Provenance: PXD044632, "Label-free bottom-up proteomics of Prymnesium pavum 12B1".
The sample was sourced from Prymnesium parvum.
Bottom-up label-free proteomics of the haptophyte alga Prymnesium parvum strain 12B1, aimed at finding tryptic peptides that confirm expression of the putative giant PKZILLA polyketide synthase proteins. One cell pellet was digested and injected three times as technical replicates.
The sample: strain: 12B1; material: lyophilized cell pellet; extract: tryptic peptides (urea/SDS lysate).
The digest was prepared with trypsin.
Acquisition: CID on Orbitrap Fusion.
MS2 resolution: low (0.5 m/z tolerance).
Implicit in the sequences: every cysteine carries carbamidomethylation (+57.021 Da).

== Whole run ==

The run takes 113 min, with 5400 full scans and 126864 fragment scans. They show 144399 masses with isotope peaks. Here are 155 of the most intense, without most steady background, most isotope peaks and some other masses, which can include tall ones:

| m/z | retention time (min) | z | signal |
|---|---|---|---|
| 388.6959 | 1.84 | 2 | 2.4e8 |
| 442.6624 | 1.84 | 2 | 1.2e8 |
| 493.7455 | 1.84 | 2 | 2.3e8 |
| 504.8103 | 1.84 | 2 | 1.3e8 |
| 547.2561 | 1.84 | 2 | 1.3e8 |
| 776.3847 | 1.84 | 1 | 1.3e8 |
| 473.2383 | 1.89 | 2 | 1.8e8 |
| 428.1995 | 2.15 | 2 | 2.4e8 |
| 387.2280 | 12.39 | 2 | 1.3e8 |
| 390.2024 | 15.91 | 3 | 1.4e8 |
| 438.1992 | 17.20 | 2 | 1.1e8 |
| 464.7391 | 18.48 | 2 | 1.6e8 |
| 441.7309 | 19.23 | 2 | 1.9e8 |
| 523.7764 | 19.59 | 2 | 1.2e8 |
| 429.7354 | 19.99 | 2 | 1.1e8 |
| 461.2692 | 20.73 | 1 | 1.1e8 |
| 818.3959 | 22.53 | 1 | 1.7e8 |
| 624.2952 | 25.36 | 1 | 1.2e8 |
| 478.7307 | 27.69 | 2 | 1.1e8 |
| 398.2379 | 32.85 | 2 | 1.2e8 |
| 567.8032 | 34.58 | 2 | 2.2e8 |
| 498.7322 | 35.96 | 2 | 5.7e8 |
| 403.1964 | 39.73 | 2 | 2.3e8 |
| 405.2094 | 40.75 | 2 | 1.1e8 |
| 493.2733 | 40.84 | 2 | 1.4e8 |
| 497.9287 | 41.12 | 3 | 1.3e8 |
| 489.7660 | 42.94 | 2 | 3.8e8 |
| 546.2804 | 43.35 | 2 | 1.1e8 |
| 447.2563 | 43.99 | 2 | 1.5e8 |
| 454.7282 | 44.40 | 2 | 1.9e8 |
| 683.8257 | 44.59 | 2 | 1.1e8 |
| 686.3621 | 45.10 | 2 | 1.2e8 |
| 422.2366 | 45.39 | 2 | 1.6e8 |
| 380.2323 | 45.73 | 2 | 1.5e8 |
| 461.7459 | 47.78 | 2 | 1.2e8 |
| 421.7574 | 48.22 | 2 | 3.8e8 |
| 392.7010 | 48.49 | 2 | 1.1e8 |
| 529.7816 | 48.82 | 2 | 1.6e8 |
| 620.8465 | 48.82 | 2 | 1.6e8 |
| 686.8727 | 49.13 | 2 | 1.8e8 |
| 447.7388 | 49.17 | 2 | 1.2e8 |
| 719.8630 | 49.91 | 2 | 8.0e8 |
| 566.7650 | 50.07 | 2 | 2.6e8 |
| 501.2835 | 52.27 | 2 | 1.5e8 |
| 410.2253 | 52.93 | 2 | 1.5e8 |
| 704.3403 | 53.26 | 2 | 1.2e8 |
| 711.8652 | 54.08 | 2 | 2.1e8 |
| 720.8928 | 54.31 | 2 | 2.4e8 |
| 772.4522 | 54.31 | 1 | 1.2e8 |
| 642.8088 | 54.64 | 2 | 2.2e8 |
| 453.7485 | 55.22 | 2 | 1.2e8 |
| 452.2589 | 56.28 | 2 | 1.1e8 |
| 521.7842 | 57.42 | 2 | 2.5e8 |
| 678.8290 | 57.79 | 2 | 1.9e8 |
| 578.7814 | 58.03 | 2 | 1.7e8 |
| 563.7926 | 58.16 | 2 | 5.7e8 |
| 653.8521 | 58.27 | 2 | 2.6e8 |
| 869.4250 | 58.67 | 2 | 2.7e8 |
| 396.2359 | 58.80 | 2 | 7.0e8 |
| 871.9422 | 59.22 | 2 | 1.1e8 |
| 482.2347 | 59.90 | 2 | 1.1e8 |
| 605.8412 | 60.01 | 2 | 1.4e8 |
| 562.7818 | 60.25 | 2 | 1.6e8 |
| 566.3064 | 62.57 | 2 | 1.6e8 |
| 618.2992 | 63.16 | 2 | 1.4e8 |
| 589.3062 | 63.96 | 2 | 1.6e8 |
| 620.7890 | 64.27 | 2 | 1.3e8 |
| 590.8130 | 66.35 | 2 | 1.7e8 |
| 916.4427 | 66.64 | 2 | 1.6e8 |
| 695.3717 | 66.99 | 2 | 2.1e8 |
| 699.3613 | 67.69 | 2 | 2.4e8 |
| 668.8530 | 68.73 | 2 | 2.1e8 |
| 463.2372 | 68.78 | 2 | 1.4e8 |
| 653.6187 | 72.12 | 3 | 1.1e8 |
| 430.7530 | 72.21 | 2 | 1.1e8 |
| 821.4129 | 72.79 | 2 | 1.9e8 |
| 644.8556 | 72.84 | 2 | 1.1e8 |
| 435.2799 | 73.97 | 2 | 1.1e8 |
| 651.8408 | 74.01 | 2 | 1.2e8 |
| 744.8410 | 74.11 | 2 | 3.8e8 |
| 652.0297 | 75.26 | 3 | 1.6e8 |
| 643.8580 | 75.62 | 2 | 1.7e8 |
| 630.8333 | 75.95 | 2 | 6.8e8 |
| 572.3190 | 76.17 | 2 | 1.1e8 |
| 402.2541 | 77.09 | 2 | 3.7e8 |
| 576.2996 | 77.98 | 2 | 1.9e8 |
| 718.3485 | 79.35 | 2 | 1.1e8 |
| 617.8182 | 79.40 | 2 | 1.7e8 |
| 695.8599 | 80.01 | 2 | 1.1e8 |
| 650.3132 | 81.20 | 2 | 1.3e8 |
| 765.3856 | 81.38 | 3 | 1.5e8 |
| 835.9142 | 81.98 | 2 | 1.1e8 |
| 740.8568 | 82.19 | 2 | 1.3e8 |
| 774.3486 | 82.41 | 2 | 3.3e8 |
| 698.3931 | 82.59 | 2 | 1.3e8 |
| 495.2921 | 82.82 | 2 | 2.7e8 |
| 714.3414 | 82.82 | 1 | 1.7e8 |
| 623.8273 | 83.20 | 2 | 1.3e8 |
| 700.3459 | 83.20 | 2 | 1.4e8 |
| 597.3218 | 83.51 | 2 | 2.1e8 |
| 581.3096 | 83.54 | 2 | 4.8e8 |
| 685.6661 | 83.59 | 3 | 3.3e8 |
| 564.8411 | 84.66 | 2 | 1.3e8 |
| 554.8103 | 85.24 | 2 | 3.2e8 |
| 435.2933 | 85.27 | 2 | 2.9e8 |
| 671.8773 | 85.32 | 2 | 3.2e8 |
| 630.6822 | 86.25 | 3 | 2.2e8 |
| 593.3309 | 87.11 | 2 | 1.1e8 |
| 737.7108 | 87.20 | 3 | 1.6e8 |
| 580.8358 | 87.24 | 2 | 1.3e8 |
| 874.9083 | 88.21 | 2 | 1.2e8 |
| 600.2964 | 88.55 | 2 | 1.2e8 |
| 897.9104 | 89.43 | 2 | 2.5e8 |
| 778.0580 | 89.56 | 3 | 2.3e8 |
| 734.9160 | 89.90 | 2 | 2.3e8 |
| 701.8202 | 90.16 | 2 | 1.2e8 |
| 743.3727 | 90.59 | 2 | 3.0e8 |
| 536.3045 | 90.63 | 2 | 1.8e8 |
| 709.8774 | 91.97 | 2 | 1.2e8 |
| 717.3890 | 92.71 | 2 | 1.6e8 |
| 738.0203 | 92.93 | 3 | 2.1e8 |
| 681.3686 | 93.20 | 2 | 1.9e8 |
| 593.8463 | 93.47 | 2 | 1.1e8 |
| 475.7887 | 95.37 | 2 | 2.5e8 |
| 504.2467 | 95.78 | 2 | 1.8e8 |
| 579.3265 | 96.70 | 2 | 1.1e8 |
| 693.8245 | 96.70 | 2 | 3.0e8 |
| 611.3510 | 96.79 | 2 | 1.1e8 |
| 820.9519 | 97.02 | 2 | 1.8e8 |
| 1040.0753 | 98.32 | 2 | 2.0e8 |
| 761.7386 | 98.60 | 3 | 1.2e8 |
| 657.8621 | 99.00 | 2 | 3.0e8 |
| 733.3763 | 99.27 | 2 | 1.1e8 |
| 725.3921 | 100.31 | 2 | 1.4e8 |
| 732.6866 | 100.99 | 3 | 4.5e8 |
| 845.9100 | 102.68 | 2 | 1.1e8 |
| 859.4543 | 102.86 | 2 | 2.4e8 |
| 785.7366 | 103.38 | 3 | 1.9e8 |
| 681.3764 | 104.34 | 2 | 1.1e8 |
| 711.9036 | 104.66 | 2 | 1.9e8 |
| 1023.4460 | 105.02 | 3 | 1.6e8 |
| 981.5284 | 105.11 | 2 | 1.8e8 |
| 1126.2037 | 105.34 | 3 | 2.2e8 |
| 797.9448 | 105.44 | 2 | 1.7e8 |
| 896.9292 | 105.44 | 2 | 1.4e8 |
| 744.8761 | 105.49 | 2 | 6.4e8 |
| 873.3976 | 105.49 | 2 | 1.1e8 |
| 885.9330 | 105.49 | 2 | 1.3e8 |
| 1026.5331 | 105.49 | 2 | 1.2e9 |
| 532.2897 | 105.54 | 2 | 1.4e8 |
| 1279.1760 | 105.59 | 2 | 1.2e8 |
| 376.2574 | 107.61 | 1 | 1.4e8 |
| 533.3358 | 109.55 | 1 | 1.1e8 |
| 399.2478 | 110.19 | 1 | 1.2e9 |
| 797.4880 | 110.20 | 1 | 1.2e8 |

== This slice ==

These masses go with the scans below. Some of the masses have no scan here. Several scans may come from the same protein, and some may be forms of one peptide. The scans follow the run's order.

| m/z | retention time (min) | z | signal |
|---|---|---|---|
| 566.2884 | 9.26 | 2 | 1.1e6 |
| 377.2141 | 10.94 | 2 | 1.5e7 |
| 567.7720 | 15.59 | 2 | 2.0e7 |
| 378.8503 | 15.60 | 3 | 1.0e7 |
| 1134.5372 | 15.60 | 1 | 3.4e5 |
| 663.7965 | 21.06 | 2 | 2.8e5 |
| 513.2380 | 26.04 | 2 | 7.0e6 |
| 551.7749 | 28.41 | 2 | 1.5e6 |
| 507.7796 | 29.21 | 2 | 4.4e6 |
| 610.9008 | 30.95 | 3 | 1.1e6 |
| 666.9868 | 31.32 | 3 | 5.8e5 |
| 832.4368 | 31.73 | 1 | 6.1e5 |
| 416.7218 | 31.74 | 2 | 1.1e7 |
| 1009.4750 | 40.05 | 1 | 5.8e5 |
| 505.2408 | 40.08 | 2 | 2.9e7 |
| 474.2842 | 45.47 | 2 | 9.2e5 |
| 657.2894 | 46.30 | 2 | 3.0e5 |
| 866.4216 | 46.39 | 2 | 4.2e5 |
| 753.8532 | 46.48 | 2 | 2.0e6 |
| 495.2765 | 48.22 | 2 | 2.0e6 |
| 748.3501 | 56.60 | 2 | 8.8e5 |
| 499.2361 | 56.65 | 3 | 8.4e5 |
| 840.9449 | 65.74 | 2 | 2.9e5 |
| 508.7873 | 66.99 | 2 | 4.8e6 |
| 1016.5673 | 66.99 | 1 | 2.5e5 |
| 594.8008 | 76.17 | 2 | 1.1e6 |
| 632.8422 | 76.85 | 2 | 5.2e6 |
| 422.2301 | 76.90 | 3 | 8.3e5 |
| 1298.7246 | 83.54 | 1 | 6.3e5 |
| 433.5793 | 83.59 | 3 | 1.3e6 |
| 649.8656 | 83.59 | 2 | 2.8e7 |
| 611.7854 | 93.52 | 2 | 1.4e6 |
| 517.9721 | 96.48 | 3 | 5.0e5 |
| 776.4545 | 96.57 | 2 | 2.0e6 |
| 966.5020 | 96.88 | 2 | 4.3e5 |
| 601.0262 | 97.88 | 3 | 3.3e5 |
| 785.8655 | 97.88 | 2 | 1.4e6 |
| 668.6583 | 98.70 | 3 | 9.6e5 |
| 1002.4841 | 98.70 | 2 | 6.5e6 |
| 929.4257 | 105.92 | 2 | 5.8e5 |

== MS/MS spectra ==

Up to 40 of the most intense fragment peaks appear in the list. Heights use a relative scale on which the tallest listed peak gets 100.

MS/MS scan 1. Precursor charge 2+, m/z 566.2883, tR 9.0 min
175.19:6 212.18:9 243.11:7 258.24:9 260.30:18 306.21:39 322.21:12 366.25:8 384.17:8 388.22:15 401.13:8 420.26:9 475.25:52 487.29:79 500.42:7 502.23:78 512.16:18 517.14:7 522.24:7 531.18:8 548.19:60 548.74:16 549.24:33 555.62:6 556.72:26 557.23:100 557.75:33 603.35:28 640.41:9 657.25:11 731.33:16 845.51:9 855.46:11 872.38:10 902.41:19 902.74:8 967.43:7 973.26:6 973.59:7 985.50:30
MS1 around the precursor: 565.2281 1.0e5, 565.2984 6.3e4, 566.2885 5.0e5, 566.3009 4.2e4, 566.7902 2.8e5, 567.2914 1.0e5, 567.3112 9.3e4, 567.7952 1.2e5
Best hit: ASAGNQQSQLK (prob. 99%)
Source protein: RRM domain-containing protein (AB1Y20_001594, A0AB34KE32)
What each peak is: 212.18 = b3-H2O | 243.11 = y2-NH3 | 260.30 = y2 | 366.25 = y6^2 | 384.17 = b5-NH3 | 388.22 = y3 | 401.13 = b5 | 475.25 = y4 | 487.29 = y9^2 | 512.16 = b6-NH3 | 557.23 = p-H2O^2 | 603.35 = y5 | 657.25 = b7 | 731.33 = y6 | 845.51 = y7 | 872.38 = b9 | 902.41 = y8 | 967.43 = b10-H2O | 973.59 = y9 | 985.50 = b10

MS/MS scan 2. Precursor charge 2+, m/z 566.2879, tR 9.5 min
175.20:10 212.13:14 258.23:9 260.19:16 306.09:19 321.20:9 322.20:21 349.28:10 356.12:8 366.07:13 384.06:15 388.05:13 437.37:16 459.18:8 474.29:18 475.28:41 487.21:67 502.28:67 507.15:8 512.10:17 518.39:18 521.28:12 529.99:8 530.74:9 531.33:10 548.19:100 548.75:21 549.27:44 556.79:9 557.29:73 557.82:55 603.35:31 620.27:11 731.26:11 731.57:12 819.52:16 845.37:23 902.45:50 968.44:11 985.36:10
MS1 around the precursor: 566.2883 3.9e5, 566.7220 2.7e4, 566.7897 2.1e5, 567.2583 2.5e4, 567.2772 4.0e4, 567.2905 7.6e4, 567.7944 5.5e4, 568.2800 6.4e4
The same precursor as scan 1. Recurring here: scan 1's b10, y2, y4, y5, y6, y7, y8 and y9^2.
Best hit: ASAGNQQSQLK (prob. 99%)
Source protein: RRM domain-containing protein (AB1Y20_001594, A0AB34KE32)
What each peak is: 212.13 = b3-H2O | 260.19 = y2 | 384.06 = b5-NH3 | 475.28 = y4 | 487.21 = y9^2 | 512.10 = b6-NH3 | 530.74 = y10^2 | 557.29 = p-H2O^2 | 603.35 = y5 | 731.26 = y6 | 845.37 = y7 | 902.45 = y8 | 968.44 = b10-NH3 | 985.36 = b10

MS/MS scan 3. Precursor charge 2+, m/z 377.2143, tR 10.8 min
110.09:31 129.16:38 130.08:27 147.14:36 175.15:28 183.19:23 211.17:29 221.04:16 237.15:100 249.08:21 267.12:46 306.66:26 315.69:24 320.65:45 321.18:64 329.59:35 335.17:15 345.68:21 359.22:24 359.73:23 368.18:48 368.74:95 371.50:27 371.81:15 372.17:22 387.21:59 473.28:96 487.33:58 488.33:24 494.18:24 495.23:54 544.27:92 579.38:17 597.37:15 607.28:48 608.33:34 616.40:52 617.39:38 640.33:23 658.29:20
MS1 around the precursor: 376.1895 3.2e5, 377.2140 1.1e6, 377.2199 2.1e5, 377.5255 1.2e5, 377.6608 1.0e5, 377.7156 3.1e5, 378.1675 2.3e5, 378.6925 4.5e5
Best hit: not identified

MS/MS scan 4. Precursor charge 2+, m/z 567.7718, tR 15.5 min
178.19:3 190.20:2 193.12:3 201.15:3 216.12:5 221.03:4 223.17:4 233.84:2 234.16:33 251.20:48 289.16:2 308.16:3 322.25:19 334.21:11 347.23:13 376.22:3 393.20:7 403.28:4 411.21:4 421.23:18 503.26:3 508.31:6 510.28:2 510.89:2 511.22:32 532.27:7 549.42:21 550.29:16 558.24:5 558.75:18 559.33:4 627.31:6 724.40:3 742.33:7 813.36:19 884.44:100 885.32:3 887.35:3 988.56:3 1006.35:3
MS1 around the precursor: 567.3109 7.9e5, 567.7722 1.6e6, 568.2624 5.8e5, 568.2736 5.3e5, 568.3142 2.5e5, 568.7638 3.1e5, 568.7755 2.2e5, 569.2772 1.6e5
Best hit: IHAADSEYTK (prob. 99%)
Source protein: GS catalytic domain-containing protein (AB1Y20_014018, A0AB34II45)
What each peak is: 223.17 = a2 | 251.20 = b2 | 322.25 = b3 | 376.22 = b4-NH3 | 411.21 = y3 | 508.31 = b5 | 511.22 = y9^2 | 558.75 = p-H2O^2 | 627.31 = y5 | 742.33 = y6 | 813.36 = y7 | 884.44 = y8 | 885.32 = y8 iso1 | 887.35 = b8 | 988.56 = b9

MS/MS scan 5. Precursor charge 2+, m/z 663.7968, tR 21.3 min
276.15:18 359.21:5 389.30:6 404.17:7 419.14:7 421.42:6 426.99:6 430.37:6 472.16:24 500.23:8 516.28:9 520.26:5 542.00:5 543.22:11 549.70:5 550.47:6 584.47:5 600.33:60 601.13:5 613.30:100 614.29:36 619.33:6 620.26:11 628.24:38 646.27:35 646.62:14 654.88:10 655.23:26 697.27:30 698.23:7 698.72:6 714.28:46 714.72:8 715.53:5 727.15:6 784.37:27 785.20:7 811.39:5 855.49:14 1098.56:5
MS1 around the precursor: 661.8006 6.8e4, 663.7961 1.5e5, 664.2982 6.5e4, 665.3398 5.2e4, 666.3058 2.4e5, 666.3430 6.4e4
Best hit: VEGDAAGNPPRDE (prob. 99%)
Source protein: Protein kinase domain-containing protein (AB1Y20_016213, A0AB34IFG2)
What each peak is: 419.14 = y3 | 472.16 = b5 | 516.28 = y4 | 543.22 = b6 | 549.70 = y11^2 | 600.33 = b7 | 613.30 = y5 | 614.29 = y5 iso1 | 654.88 = p-H2O^2 | 697.27 = b8-NH3 | 698.23 = b8-NH3 iso1 | 714.28 = b8 | 784.37 = y7 | 785.20 = y7 iso1 | 811.39 = b9 | 855.49 = y8 | 1098.56 = y11

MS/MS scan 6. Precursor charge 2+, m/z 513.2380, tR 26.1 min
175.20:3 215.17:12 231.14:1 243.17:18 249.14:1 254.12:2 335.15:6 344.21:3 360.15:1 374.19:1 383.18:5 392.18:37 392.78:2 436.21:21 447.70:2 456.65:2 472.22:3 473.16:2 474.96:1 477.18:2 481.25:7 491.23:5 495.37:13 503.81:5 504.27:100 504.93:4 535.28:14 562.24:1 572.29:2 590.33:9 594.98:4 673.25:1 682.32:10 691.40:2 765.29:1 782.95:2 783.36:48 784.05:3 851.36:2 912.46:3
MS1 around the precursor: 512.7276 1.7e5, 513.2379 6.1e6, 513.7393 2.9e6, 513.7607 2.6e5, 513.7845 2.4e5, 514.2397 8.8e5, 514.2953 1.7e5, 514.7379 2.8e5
Best hit: LETM[+15.9949]VTCR (prob. 99%)
Source protein: GS catalytic domain-containing protein (AB1Y20_014018, A0AB34II45)
What each peak is: 175.20 = y1 | 215.17 = a2 | 243.17 = b2 | 335.15 = y2 | 344.21 = b3 | 383.18 = y6-H2O^2 | 392.18 = y6^2 | 436.21 = y3 | 447.70 = y7-H2O^2 | 456.65 = y7^2 | 491.23 = b4 | 504.27 = p-H2O^2 | 535.28 = y4 | 572.29 = b5-H2O | 590.33 = b5 | 682.32 = y5 | 691.40 = b6 | 783.36 = y6 | 851.36 = b7 | 912.46 = y7

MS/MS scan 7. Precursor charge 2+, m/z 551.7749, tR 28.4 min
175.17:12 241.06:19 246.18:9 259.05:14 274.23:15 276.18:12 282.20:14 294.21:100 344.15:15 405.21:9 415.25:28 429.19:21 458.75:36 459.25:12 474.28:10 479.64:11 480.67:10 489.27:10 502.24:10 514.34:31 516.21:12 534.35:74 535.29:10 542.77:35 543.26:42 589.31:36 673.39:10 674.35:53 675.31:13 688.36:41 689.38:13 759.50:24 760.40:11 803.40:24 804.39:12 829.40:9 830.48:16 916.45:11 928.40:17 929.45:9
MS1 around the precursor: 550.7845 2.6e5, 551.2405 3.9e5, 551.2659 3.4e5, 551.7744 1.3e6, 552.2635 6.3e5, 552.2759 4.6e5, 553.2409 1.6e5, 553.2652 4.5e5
Best hit: GSQAAVDEAVR (prob. 99%)
Source protein: K Homology domain-containing protein (AB1Y20_003563, A0AB34J7B5)
What each peak is: 175.17 = y1 | 274.23 = y2 | 344.15 = b4 | 415.25 = b5 | 474.28 = y4 | 514.34 = b6 | 542.77 = p-H2O^2 | 589.31 = y5 | 688.36 = y6 | 689.38 = y6 iso1 | 759.50 = y7 | 760.40 = y7 iso1 | 829.40 = b9 | 830.48 = y8 | 928.40 = b10 | 929.45 = b10 iso1

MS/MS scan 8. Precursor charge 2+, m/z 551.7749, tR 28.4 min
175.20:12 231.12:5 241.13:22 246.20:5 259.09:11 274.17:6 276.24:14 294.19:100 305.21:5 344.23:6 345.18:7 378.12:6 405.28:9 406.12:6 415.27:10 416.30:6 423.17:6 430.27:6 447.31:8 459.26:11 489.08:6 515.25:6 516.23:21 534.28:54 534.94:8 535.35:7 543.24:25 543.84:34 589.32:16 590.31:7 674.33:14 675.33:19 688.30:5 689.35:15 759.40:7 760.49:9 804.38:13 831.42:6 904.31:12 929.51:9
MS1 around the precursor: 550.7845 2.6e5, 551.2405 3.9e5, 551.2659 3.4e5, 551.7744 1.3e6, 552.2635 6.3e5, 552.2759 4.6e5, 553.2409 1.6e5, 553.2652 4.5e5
Same precursor as scan 7 and at about the same time. Shared peaks include scan 7's b4, b5, y1, y2, y5, y6 and y7.
Best hit: GSQAAVDEAVR (prob. 90%)
Source protein: K Homology domain-containing protein (AB1Y20_003563, A0AB34J7B5)
What each peak is: 175.20 = y1 | 274.17 = y2 | 344.23 = b4 | 345.18 = y3 | 415.27 = b5 | 589.32 = y5 | 590.31 = y5 iso1 | 688.30 = y6 | 759.40 = y7

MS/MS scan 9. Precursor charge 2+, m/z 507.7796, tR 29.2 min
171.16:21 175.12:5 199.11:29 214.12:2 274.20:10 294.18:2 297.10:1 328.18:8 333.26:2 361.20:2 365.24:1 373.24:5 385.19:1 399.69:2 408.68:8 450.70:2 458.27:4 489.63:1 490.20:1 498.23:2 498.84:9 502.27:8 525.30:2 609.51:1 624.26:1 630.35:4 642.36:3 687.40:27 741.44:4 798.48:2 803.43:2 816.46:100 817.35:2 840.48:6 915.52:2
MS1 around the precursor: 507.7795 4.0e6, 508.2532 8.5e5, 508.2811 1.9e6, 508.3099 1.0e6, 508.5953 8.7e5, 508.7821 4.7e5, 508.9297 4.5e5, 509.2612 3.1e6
Best hit: VVEGQEVVR (prob. 99%)
Source protein: peptidylprolyl isomerase (AB1Y20_008117, A0AB34IUI5)
What each peak is: 171.16 = a2 | 175.12 = y1 | 199.11 = b2 | 274.20 = y2 | 328.18 = b3 | 373.24 = y3 | 385.19 = b4 | 399.69 = y7-H2O^2 | 408.68 = y7^2 | 458.27 = y8^2 | 498.84 = p-H2O^2 | 502.27 = y4 | 624.26 = b6-H2O | 630.35 = y5 | 642.36 = b6 | 687.40 = y6 | 741.44 = b7 | 816.46 = y7 | 817.35 = y7 iso1 | 840.48 = b8 | 915.52 = y8

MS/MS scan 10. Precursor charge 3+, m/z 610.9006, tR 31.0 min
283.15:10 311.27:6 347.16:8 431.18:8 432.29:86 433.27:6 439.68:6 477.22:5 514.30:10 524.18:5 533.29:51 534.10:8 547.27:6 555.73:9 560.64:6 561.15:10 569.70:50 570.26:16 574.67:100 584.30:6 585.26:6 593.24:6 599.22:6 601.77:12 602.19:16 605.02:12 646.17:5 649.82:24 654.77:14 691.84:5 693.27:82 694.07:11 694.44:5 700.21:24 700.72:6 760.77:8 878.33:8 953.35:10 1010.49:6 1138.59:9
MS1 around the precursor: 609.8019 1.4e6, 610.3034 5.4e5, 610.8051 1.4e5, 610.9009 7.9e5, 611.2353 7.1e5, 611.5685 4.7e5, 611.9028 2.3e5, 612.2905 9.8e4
Best hit: FYEHESCGQCTPCR (prob. 90%)
Source protein: NADH dehydrogenase [ubiquinone] flavoprotein 1, mitochondrial (AB1Y20_008439, A0AB34IT19)
What each peak is: 283.15 = a2 | 311.27 = b2 | 347.16 = y5^2 | 432.29 = y3 | 433.27 = y3 iso1 | 439.68 = y7^2 | 477.22 = b7^2 | 533.29 = y4 | 534.10 = y4 iso1 | 560.64 = b9-H2O^2 | 569.70 = b9^2 | 605.02 = p-H2O^3 | 649.82 = b10^2 | 693.27 = y5 | 700.21 = b11^2 | 760.77 = y12^2 | 878.33 = y7 | 953.35 = b7 | 1010.49 = b8 | 1138.59 = b9

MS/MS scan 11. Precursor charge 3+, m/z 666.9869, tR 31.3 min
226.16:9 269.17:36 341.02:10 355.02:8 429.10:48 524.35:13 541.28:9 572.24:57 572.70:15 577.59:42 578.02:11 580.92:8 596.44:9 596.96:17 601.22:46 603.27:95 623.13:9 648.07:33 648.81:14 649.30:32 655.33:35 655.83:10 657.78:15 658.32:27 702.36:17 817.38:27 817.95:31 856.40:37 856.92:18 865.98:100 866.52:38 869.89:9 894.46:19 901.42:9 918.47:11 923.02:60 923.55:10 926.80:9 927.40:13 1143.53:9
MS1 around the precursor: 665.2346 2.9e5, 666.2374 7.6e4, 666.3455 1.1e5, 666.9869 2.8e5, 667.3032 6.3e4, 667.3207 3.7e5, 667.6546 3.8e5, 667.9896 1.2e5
Best hit: GPGGPPQQHPQQGGMGNINK (prob. 90%)
Source protein: RRM domain-containing protein (AB1Y20_001594, A0AB34KE32)
What each peak is: 269.17 = b4 | 429.10 = b9^2 | 541.28 = b11^2 | 572.24 = y11^2 | 577.59 = y16^3 | 596.44 = b12-H2O^2 | 648.07 = y19^3 | 658.32 = y6-H2O | 702.36 = b8-NH3 | 817.38 = y15^2 | 856.40 = b9 | 865.98 = y16^2 | 869.89 = b18^2 | 894.46 = y17^2 | 901.42 = y9-NH3 | 918.47 = y9 | 923.02 = y18^2 | 927.40 = b19^2 | 1143.53 = y11

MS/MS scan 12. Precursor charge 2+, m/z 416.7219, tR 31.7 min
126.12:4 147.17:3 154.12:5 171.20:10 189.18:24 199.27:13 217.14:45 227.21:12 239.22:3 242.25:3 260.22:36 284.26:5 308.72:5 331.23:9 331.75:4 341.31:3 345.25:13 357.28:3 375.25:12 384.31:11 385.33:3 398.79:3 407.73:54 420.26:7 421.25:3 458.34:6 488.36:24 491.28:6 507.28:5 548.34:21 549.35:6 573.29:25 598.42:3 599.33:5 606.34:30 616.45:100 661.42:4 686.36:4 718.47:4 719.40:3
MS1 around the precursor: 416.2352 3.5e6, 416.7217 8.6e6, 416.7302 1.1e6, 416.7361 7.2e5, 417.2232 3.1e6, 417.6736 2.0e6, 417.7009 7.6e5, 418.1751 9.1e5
Best hit: QSELDLK (prob. 98%)
Source protein: Peroxidase (AB1Y20_004181, A0AB34J6Y8)
What each peak is: 147.17 = y1 | 242.25 = y2-H2O | 260.22 = y2 | 345.25 = b3 | 357.28 = y3-H2O | 375.25 = y3 | 407.73 = p-H2O^2 | 458.34 = b4 | 488.36 = y4 | 573.29 = b5 | 599.33 = y5-H2O

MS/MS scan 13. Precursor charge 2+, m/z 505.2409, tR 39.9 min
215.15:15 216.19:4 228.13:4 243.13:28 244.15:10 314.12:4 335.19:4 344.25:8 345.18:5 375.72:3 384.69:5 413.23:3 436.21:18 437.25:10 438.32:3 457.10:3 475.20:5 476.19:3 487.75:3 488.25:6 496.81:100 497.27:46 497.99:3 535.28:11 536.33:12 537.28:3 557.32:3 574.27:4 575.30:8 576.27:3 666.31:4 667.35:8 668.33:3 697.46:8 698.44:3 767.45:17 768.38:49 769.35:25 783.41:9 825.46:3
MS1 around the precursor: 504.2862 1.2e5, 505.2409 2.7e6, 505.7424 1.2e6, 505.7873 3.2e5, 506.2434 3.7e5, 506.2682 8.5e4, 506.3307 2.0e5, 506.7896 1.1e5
Relative to scan 6, the neutral mass is about 15.99 Da lighter. Shared peaks include scan 6's b2, b3, y2, y3 and y4. Shifted by that mass: scan 6's b4 to 475.20, b5 to 574.27, y5 to 666.31, y6 to 767.45.
Best hit: LETMVTCR (prob. 99%)
Source protein: GS catalytic domain-containing protein (AB1Y20_014018, A0AB34II45)
What each peak is: 215.15 = a2 | 243.13 = b2 | 335.19 = y2 | 344.25 = b3 | 436.21 = y3 | 475.20 = b4 | 535.28 = y4 | 574.27 = b5 | 666.31 = y5 | 767.45 = y6

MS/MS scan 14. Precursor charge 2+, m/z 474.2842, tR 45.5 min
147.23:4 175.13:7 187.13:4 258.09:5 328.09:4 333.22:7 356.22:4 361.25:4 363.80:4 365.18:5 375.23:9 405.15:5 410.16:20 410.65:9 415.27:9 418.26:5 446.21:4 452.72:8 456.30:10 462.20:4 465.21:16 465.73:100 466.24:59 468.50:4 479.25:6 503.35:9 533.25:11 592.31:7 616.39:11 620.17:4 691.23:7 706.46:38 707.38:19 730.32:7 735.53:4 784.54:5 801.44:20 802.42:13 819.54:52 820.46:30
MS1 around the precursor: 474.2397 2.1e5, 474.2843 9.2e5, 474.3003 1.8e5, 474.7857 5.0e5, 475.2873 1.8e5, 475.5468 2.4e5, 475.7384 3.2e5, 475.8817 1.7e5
Best hit: KLNINFAK (prob. 99%)
Source protein: RRM domain-containing protein (AB1Y20_001594, A0AB34KE32)
What each peak is: 147.23 = y1 | 356.22 = b3 | 365.18 = y3 | 410.16 = y7^2 | 462.20 = y4-NH3 | 465.73 = p-H2O^2 | 466.24 = p-NH3^2 | 479.25 = y4 | 592.31 = y5 | 706.46 = y6 | 707.38 = y6 iso1 | 730.32 = b6 | 784.54 = b7-NH3 | 801.44 = b7 | 819.54 = y7 | 820.46 = y7 iso1

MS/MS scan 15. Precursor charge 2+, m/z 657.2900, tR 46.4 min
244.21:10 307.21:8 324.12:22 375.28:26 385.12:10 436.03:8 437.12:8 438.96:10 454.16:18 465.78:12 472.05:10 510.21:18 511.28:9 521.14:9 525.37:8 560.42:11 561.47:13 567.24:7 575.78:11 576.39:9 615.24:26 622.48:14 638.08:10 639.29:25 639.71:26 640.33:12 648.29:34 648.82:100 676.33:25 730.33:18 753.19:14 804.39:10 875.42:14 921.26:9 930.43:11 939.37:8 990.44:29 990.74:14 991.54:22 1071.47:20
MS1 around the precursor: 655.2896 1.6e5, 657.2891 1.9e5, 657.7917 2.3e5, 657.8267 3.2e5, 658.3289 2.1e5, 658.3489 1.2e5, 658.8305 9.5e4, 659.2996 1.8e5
Best hit: YCDAQDSVSIR (prob. 99%)
Source protein: NB-ARC domain-containing protein (AB1Y20_001719, A0AB34K8K5)
What each peak is: 307.21 = b2-NH3 | 324.12 = b2 | 375.28 = y3 | 438.96 = b3 | 510.21 = b4 | 561.47 = y5 | 575.78 = y10^2 | 638.08 = b5 | 648.29 = p-H2O^2 | 676.33 = y6 | 753.19 = b6 | 804.39 = y7 | 875.42 = y8 | 921.26 = b8-H2O | 939.37 = b8 | 990.44 = y9

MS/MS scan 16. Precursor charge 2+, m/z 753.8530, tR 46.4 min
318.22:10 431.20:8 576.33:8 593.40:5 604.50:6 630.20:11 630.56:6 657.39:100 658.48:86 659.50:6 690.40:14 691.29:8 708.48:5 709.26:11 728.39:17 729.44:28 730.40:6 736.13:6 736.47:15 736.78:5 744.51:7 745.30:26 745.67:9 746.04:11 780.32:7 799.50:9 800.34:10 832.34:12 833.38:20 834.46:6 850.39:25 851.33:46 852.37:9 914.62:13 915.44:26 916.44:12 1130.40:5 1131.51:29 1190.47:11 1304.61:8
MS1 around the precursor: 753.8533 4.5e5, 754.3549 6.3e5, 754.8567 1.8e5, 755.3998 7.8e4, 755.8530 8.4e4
Best hit: FTQSEDAAPEINGK (prob. 99%)
Source protein: RRM domain-containing protein (AB1Y20_001594, A0AB34KE32)
What each peak is: 318.22 = y3 | 431.20 = y4 | 576.33 = b5-NH3 | 593.40 = b5 | 657.39 = y6 | 690.40 = b6-H2O | 708.48 = b6 | 728.39 = y7 | 745.67 = p-NH3^2 | 799.50 = y8 | 832.34 = b8-H2O | 833.38 = b8-NH3 | 834.46 = b8-NH3 iso1 | 850.39 = b8 | 914.62 = y9

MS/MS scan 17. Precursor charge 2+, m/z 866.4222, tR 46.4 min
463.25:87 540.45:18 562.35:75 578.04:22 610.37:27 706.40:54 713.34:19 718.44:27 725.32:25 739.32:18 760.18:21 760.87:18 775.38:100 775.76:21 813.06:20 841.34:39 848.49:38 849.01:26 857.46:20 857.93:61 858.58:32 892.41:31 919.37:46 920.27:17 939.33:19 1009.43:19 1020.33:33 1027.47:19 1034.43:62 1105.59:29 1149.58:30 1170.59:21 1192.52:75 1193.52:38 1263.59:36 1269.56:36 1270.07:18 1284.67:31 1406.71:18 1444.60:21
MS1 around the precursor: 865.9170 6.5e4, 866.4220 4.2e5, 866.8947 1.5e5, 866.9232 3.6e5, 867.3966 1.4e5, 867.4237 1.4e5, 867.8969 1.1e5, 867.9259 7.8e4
Best hit: LVAANASADGSGGVVQCR (prob. 99%)
Source protein: K Homology domain-containing protein (AB1Y20_003563, A0AB34J7B5)
What each peak is: 463.25 = y3 | 540.45 = b6 | 562.35 = y4 | 610.37 = b7-NH3 | 718.44 = y6 | 725.32 = y15^2 | 775.38 = y7 | 857.46 = p-H2O^2 | 919.37 = y9 | 920.27 = y9 iso1 | 939.33 = b11-H2O | 1034.43 = y10 | 1105.59 = y11 | 1170.59 = b14 | 1192.52 = y12 | 1193.52 = y12 iso1 | 1263.59 = y13 | 1269.56 = b15

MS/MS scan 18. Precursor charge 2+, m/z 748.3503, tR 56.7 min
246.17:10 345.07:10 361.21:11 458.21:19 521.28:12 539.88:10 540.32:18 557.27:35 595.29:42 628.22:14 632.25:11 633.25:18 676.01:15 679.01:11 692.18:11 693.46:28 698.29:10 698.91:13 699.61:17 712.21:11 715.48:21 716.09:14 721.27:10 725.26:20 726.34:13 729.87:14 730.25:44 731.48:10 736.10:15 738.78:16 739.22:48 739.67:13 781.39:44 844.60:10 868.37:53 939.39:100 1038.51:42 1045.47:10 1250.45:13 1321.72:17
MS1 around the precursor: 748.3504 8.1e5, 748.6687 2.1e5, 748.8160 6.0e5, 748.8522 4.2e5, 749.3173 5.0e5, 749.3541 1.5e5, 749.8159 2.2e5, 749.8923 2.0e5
Best hit: TNELVASGEYADAR (prob. 99%)
Source protein: Solute carrier family 40 protein (AB1Y20_019494, A0AB34JV73)
What each peak is: 246.17 = y2 | 345.07 = b3 | 361.21 = y3 | 458.21 = b4 | 540.32 = b5-NH3 | 557.27 = b5 | 595.29 = y5 | 628.22 = b6 | 698.29 = b7-NH3 | 715.48 = b7 | 739.22 = p-H2O^2 | 781.39 = y7 | 868.37 = y8 | 939.39 = y9 | 1038.51 = y10 | 1250.45 = b12 | 1321.72 = b13

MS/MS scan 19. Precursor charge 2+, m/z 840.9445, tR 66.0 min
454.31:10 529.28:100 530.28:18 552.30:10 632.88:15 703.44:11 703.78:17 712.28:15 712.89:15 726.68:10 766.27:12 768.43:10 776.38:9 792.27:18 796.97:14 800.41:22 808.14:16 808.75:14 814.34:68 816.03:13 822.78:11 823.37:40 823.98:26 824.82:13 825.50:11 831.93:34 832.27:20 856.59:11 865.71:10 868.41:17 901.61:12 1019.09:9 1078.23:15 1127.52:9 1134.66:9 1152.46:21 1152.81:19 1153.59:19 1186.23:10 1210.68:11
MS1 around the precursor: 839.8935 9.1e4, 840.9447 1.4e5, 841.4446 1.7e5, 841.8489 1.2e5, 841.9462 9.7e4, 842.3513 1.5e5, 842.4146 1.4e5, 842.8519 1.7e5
Best hit: GLSPAQALQQSAPPSTK (prob. 60%)
Source protein: Uncharacterized protein (AB1Y20_004540, A0AB34IWI0), if the peptide is right
What each peak is: 529.28 = y5 | 530.28 = y5 iso1 | 831.93 = p-H2O^2 | 1127.52 = y11 | 1134.66 = b12-H2O | 1152.46 = b12

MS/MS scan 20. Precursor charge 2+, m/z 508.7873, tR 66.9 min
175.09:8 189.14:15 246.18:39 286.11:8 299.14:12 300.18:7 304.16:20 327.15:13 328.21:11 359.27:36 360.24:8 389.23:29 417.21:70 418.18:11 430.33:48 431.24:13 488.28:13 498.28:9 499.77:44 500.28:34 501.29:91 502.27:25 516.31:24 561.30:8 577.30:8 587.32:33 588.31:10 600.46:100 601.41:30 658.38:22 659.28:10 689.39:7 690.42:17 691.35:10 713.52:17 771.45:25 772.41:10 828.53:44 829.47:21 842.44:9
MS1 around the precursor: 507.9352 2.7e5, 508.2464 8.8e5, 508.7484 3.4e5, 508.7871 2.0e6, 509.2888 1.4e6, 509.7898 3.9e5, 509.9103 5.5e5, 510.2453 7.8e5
Best hit: STDIVAAIAR (prob. 99%)
Source protein: NADH dehydrogenase [ubiquinone] flavoprotein 1, mitochondrial (AB1Y20_008439, A0AB34IT19)
What each peak is: 175.09 = y1 | 189.14 = b2 | 246.18 = y2 | 286.11 = b3-H2O | 304.16 = b3 | 359.27 = y3 | 360.24 = y3 iso1 | 389.23 = a4 | 417.21 = b4 | 418.18 = b4 iso1 | 430.33 = y4 | 431.24 = y4 iso1 | 488.28 = a5 | 498.28 = b5-H2O | 499.77 = p-H2O^2 | 501.29 = y5 | 502.27 = y5 iso1 | 516.31 = b5 | 587.32 = b6 | 588.31 = b6 iso1 | 600.46 = y6 | 601.41 = y6 iso1 | 658.38 = b7 | 659.28 = b7 iso1 | 713.52 = y7 | 771.45 = b8 | 772.41 = b8 iso1 | 828.53 = y8 | 829.47 = y8 iso1 | 842.44 = b9

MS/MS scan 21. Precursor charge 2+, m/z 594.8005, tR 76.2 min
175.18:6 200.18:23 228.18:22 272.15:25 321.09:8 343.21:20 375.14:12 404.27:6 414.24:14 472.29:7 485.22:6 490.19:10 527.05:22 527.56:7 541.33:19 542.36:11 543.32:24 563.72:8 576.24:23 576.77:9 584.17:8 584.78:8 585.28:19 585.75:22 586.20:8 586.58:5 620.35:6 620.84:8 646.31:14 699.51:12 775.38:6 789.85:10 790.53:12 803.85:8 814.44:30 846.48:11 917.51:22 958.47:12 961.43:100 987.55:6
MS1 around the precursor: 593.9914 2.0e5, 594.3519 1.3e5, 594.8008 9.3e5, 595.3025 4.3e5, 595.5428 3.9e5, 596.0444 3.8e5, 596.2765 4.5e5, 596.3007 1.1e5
Best hit: NIFDGVEAAPR (prob. 99%)
Source protein: K Homology domain-containing protein (AB1Y20_003563, A0AB34J7B5)
What each peak is: 175.18 = y1 | 200.18 = a2 | 228.18 = b2 | 272.15 = y2 | 343.21 = y3 | 375.14 = b3 | 414.24 = y4 | 472.29 = b4-H2O | 490.19 = b4 | 543.32 = y5 | 585.75 = p-H2O^2 | 646.31 = b6 | 699.51 = y7 | 775.38 = b7 | 814.44 = y8 | 846.48 = b8 | 917.51 = b9 | 961.43 = y9

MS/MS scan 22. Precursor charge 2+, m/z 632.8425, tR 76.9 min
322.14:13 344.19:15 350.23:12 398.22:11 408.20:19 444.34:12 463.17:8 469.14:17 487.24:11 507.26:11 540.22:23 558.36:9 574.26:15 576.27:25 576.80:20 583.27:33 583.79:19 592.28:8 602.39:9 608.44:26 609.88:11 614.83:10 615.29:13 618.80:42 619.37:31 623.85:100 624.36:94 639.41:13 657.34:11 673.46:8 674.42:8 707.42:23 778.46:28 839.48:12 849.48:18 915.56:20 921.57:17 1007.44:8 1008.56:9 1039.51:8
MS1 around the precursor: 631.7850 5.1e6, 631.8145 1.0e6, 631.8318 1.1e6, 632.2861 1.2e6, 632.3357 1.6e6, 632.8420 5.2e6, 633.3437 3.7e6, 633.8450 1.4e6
Best hit: SGLGTAAVTVFNK (prob. 99%)
Source protein: NADH dehydrogenase [ubiquinone] flavoprotein 1, mitochondrial (AB1Y20_008439, A0AB34IT19)
What each peak is: 398.22 = b5-H2O | 408.20 = y3 | 487.24 = b6 | 507.26 = y4 | 540.22 = b7-H2O | 558.36 = b7 | 608.44 = y5 | 623.85 = p-H2O^2 | 639.41 = b8-H2O | 657.34 = b8 | 707.42 = y6 | 778.46 = y7 | 839.48 = b10-H2O | 849.48 = y8 | 1007.44 = y10

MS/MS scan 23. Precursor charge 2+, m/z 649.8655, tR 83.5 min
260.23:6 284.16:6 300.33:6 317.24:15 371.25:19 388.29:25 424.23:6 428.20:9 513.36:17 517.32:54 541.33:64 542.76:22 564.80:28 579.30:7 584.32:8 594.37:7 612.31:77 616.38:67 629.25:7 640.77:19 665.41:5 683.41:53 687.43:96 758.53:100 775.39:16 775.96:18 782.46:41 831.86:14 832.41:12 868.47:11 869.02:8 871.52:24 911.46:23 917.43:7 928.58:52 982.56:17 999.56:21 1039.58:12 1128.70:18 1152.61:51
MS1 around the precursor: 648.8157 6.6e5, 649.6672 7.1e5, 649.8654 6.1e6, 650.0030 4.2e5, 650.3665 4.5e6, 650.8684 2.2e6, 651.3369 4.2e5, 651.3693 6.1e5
Best hit: AVEAGLAAVEAGIK (prob. 99%)
Source protein: GS catalytic domain-containing protein (AB1Y20_014018, A0AB34II45)
What each peak is: 260.23 = y2 | 317.24 = y3 | 371.25 = b4 | 388.29 = y4 | 428.20 = b5 | 513.36 = a6 | 517.32 = y5 | 541.33 = b6 | 564.80 = y12^2 | 584.32 = a7 | 594.37 = b7-H2O | 612.31 = b7 | 616.38 = y6 | 640.77 = p-H2O^2 | 665.41 = b8-H2O | 683.41 = b8 | 687.43 = y7 | 758.53 = y8 | 782.46 = b9 | 871.52 = y9 | 911.46 = b10 | 928.58 = y10 | 982.56 = b11 | 999.56 = y11 | 1039.58 = b12 | 1128.70 = y12 | 1152.61 = b13

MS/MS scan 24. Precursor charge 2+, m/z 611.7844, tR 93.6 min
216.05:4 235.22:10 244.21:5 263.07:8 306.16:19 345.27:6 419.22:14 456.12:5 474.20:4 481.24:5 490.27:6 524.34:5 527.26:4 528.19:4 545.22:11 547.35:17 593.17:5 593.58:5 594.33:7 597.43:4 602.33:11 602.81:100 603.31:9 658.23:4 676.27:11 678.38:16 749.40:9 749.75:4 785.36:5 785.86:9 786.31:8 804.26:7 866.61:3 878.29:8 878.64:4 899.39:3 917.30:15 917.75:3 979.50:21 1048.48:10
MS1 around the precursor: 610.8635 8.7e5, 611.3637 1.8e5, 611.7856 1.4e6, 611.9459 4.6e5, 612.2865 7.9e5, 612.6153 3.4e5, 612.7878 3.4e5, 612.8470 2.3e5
Best hit: GWTEAMQLMR (prob. 99%)
Source protein: peptidylprolyl isomerase (AB1Y20_008117, A0AB34IUI5)
What each peak is: 216.05 = a2 | 244.21 = b2 | 306.16 = y2 | 345.27 = b3 | 419.22 = y3 | 456.12 = b4-H2O | 474.20 = b4 | 481.24 = y8-H2O^2 | 490.27 = y8^2 | 527.26 = b5-H2O | 545.22 = b5 | 547.35 = y4 | 602.81 = p-H2O^2 | 658.23 = b6-H2O | 676.27 = b6 | 678.38 = y5 | 749.40 = y6 | 786.31 = b7-H2O | 804.26 = b7 | 878.29 = y7 | 899.39 = b8-H2O | 917.30 = b8 | 979.50 = y8 | 1048.48 = b9

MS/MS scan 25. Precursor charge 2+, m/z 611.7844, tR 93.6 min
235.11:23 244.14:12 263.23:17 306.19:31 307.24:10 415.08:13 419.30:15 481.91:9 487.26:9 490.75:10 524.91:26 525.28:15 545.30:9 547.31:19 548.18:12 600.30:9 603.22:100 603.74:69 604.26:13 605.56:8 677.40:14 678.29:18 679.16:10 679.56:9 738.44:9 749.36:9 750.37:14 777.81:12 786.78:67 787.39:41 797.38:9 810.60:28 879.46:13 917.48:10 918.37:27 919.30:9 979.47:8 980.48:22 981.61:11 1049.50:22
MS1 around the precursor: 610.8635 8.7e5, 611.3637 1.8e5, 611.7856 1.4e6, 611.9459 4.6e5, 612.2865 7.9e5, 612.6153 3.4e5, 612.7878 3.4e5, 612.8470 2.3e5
Same precursor as scan 24 and at about the same time. The peaks in common include scan 24's b5, b8, y2, y3, y4, y5, y6 and y8.
Best hit: GWTEAMQLMR (prob. 99%)
Source protein: peptidylprolyl isomerase (AB1Y20_008117, A0AB34IUI5)
What each peak is: 244.14 = b2 | 306.19 = y2 | 419.30 = y3 | 545.30 = b5 | 547.31 = y4 | 603.22 = p-H2O^2 | 603.74 = p-NH3^2 | 678.29 = y5 | 679.16 = y5 iso1 | 749.36 = y6 | 787.39 = b7-NH3 | 917.48 = b8 | 979.47 = y8

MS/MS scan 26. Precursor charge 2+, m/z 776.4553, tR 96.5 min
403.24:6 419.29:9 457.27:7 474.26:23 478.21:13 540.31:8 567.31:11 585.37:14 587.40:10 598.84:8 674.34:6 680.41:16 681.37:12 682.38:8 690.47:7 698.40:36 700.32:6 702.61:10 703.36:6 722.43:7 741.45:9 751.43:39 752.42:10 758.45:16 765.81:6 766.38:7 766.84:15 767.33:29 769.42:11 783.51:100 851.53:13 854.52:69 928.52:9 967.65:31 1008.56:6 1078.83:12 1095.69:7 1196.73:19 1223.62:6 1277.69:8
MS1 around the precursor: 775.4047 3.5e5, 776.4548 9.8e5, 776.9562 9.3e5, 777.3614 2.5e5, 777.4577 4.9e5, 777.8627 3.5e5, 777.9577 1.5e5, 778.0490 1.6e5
Best hit: ELITQLAPVLAQQK (prob. 99%)
Source protein: Uncharacterized protein (AB1Y20_020563, A0AB34JU10)
What each peak is: 403.24 = y3 | 474.26 = y4 | 567.31 = b5-H2O | 585.37 = b5 | 587.40 = y5 | 598.84 = y11^2 | 680.41 = b6-H2O | 698.40 = b6 | 741.45 = a7 | 751.43 = b7-H2O | 766.38 = y7-NH3 | 767.33 = p-H2O^2 | 769.42 = b7 | 783.51 = y7 | 854.52 = y8 | 967.65 = y9 | 1095.69 = y10 | 1196.73 = y11 | 1277.69 = b12

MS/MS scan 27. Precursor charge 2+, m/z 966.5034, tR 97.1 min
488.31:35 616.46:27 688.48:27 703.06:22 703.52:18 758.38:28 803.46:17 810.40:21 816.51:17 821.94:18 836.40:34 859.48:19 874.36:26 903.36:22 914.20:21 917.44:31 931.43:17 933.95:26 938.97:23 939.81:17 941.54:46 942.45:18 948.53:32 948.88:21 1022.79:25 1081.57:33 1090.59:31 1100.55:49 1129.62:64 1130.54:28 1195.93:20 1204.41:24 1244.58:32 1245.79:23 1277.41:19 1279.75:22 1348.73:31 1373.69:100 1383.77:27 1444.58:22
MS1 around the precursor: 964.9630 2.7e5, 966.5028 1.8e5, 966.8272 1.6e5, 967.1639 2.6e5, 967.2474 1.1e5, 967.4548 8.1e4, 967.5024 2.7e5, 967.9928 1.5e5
Best hit: FLAQVEDPESLSGATVLR (prob. 99%)
Source protein: Fungal lipase-type domain-containing protein (AB1Y20_002344, A0AB34J8P2)
What each peak is: 488.31 = y4 | 616.46 = y6 | 688.48 = b6 | 703.52 = y7 | 803.46 = b7 | 816.51 = y8 | 836.40 = y16^2 | 903.36 = y9 | 1129.62 = y11 | 1130.54 = y11 iso1 | 1244.58 = y12 | 1373.69 = y13 | 1444.58 = b14

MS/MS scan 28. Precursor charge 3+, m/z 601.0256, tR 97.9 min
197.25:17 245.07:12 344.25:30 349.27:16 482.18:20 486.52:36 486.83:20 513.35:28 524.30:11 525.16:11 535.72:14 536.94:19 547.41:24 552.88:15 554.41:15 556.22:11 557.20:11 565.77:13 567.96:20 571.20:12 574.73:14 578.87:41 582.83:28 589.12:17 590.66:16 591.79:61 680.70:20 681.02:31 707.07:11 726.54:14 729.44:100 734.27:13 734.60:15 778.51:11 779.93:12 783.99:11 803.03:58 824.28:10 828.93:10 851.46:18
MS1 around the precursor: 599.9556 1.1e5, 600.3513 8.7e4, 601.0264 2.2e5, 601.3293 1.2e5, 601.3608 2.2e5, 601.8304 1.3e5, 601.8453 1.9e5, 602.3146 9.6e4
Best hit: VPFPPEVAPLLKPQLR (prob. 90%)
Source protein: K Homology domain-containing protein (AB1Y20_003563, A0AB34J7B5)
What each peak is: 197.25 = b2 | 344.25 = b3 | 486.83 = y13^3 | 513.35 = y4 | 524.30 = b10^2 | 567.96 = y10^2 | 681.02 = y12^2 | 729.44 = y13^2 | 803.03 = y14^2 | 851.46 = y15^2

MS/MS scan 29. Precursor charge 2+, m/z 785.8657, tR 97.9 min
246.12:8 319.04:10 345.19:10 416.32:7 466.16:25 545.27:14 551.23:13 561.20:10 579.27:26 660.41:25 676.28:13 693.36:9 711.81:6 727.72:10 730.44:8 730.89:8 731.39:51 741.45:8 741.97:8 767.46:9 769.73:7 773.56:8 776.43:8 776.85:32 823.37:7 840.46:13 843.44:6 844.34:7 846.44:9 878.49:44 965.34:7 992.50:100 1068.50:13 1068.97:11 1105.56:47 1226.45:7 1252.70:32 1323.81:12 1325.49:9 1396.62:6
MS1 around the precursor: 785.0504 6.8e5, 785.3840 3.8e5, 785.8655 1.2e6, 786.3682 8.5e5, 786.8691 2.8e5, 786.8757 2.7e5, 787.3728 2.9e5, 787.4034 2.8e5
Best hit: SCAFINFADEAVAR (prob. 99%)
Source protein: RRM domain-containing protein (AB1Y20_001594, A0AB34KE32)
What each peak is: 246.12 = y2 | 319.04 = b3 | 345.19 = y3 | 416.32 = y4 | 466.16 = b4 | 545.27 = y5 | 551.23 = a5 | 561.20 = b5-H2O | 579.27 = b5 | 660.41 = y6 | 676.28 = b6-NH3 | 693.36 = b6 | 731.39 = y7 | 776.85 = p-H2O^2 | 823.37 = b7-NH3 | 840.46 = b7 | 878.49 = y8 | 992.50 = y9 | 1105.56 = y10 | 1226.45 = b11 | 1252.70 = y11 | 1323.81 = y12 | 1325.49 = b12 | 1396.62 = b13

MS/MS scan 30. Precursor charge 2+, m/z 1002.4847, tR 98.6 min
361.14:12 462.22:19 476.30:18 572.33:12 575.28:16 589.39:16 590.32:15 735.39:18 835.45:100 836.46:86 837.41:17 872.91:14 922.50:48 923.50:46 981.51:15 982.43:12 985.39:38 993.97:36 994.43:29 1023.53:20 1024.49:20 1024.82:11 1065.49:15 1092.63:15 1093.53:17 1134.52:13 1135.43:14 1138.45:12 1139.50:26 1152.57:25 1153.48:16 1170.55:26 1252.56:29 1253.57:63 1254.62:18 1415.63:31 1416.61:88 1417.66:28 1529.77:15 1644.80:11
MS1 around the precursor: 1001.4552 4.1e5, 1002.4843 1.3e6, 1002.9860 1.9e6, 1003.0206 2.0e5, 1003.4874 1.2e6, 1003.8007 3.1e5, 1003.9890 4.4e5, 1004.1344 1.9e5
Best hit: IFTNLYNDTSPYLTDAR (prob. 99%)
Source protein: NADH dehydrogenase [ubiquinone] flavoprotein 1, mitochondrial (AB1Y20_008439, A0AB34IT19)
What each peak is: 361.14 = y3 | 462.22 = y4 | 476.30 = b4 | 572.33 = b5-NH3 | 575.28 = y5 | 589.39 = b5 | 735.39 = b6-NH3 | 835.45 = y7 | 872.91 = y15^2 | 922.50 = y8 | 981.51 = b8 | 993.97 = p-H2O^2 | 1023.53 = y9 | 1065.49 = b9-NH3 | 1138.45 = y10 | 1152.57 = b10-NH3 | 1153.48 = b10-NH3 iso1 | 1252.56 = y11 | 1415.63 = y12

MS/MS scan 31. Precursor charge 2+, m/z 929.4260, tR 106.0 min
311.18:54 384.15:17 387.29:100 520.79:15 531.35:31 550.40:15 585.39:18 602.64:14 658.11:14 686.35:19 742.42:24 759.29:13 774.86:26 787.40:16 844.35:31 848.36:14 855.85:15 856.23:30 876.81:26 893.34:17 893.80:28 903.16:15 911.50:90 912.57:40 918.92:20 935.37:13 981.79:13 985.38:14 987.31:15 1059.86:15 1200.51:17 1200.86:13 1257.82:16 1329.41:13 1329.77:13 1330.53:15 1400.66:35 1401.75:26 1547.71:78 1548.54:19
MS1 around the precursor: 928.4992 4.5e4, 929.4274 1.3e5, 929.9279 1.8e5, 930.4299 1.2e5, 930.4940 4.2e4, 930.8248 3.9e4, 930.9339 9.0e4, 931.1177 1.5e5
Best hit: [+27.9949]-ELLFLDANQGAEAFYE (prob. 40%)
Source protein: GS catalytic domain-containing protein (AB1Y20_014018, A0AB34II45), if the peptide is right
What each peak is: 311.18 = y2 | 384.15 = b3 | 531.35 = b4 | 658.11 = y5 | 759.29 = b6 | 1200.51 = b11 | 1329.77 = b12 | 1400.66 = b13 | 1401.75 = b13 iso1 | 1547.71 = b14 | 1548.54 = b14 iso1

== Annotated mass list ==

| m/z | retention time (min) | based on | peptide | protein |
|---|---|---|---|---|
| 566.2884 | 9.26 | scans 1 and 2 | ASAGNQQSQLK | RRM domain-containing protein (A0AB34KE32) |
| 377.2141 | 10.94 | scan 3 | no label | - |
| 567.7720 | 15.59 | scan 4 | IHAADSEYTK | GS catalytic domain-containing protein (A0AB34II45) |
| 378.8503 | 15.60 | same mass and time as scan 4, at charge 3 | IHAADSEYTK | GS catalytic domain-containing protein (A0AB34II45) |
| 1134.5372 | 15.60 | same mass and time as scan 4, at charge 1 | IHAADSEYTK | GS catalytic domain-containing protein (A0AB34II45) |
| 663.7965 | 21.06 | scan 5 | VEGDAAGNPPRDE | Protein kinase domain-containing protein (A0AB34IFG2) |
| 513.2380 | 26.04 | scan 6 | LETM[+15.9949]VTCR | GS catalytic domain-containing protein (A0AB34II45) |
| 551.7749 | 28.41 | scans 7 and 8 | GSQAAVDEAVR | K Homology domain-containing protein (A0AB34J7B5) |
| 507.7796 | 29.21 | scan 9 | VVEGQEVVR | peptidylprolyl isomerase (A0AB34IUI5) |
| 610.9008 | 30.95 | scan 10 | FYEHESCGQCTPCR | NADH dehydrogenase [ubiquinone] flavoprotein 1, mitochondrial (A0AB34IT19) |
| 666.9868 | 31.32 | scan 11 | GPGGPPQQHPQQGGMGNINK | RRM domain-containing protein (A0AB34KE32) |
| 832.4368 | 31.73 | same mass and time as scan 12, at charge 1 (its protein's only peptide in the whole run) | QSELDLK | Peroxidase (A0AB34J6Y8) (rests on one peptide) |
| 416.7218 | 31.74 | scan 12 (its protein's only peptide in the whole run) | QSELDLK | Peroxidase (A0AB34J6Y8) (rests on one peptide) |
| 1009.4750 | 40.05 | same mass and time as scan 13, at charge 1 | LETMVTCR | GS catalytic domain-containing protein (A0AB34II45) |
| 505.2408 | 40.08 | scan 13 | LETMVTCR | GS catalytic domain-containing protein (A0AB34II45) |
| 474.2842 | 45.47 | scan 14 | KLNINFAK | RRM domain-containing protein (A0AB34KE32) |
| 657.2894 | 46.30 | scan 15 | YCDAQDSVSIR | NB-ARC domain-containing protein (A0AB34K8K5) |
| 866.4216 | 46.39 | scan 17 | LVAANASADGSGGVVQCR | K Homology domain-containing protein (A0AB34J7B5) |
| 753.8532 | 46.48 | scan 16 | FTQSEDAAPEINGK | RRM domain-containing protein (A0AB34KE32) |
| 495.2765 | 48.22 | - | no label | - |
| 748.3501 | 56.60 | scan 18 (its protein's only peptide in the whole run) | TNELVASGEYADAR | Solute carrier family 40 protein (A0AB34JV73) (rests on one peptide) |
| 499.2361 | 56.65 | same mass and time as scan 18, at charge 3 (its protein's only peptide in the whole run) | TNELVASGEYADAR | Solute carrier family 40 protein (A0AB34JV73) (rests on one peptide) |
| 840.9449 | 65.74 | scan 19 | GLSPAQALQQSAPPSTK (uncertain) | Uncharacterized protein (A0AB34IWI0), if the peptide is right |
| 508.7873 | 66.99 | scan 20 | STDIVAAIAR | NADH dehydrogenase [ubiquinone] flavoprotein 1, mitochondrial (A0AB34IT19) |
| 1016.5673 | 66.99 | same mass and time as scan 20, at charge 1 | STDIVAAIAR | NADH dehydrogenase [ubiquinone] flavoprotein 1, mitochondrial (A0AB34IT19) |
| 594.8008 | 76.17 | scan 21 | NIFDGVEAAPR | K Homology domain-containing protein (A0AB34J7B5) |
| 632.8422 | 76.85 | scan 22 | SGLGTAAVTVFNK | NADH dehydrogenase [ubiquinone] flavoprotein 1, mitochondrial (A0AB34IT19) |
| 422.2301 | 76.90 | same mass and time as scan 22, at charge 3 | SGLGTAAVTVFNK | NADH dehydrogenase [ubiquinone] flavoprotein 1, mitochondrial (A0AB34IT19) |
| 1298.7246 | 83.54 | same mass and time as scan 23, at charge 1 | AVEAGLAAVEAGIK | GS catalytic domain-containing protein (A0AB34II45) |
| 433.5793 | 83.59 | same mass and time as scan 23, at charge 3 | AVEAGLAAVEAGIK | GS catalytic domain-containing protein (A0AB34II45) |
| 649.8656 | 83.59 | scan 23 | AVEAGLAAVEAGIK | GS catalytic domain-containing protein (A0AB34II45) |
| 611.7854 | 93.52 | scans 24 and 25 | GWTEAMQLMR | peptidylprolyl isomerase (A0AB34IUI5) |
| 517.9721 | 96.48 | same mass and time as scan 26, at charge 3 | ELITQLAPVLAQQK | Uncharacterized protein (A0AB34JU10) |
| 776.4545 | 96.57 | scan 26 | ELITQLAPVLAQQK | Uncharacterized protein (A0AB34JU10) |
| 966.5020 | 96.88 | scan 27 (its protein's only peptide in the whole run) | FLAQVEDPESLSGATVLR | Fungal lipase-type domain-containing protein (A0AB34J8P2) (rests on one peptide) |
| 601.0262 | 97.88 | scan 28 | VPFPPEVAPLLKPQLR | K Homology domain-containing protein (A0AB34J7B5) |
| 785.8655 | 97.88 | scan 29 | SCAFINFADEAVAR | RRM domain-containing protein (A0AB34KE32) |
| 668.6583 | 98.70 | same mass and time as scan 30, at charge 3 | IFTNLYNDTSPYLTDAR | NADH dehydrogenase [ubiquinone] flavoprotein 1, mitochondrial (A0AB34IT19) |
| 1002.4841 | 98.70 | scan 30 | IFTNLYNDTSPYLTDAR | NADH dehydrogenase [ubiquinone] flavoprotein 1, mitochondrial (A0AB34IT19) |
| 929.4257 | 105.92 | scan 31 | [+27.9949]-ELLFLDANQGAEAFYE (only a guess) | GS catalytic domain-containing protein (A0AB34II45), if the peptide is right |

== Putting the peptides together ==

- Scans 1, 2, 11, 14, 16 and 29: 5 peptides of RRM domain-containing protein (AB1Y20_001594, A0AB34KE32). These scans cover residues 103-113, 126-145, 572-585 and 591-612 of its 795 residues.
- Scans 4, 6, 13 and 23: 3 peptides of GS catalytic domain-containing protein (AB1Y20_014018, A0AB34II45). These scans cover residues 630-643, 645-654 and 663-670 of its 707 residues. Scan 31 may belong here too.
- Scans 7, 8, 17, 21 and 28: 4 peptides of K Homology domain-containing protein (AB1Y20_003563, A0AB34J7B5). These scans cover residues 427-444, 836-851, 916-926 and 1139-1149 of its 1193 residues.
- Scans 9, 24 and 25: 2 peptides of peptidylprolyl isomerase (AB1Y20_008117, A0AB34IUI5). These scans cover residues 100-109 and 343-351 of its 381 residues.
- Scans 10, 20, 22 and 30: 4 peptides of NADH dehydrogenase [ubiquinone] flavoprotein 1, mitochondrial (AB1Y20_008439, A0AB34IT19). These scans cover residues 39-55, 345-367 and 371-384 of its 458 residues.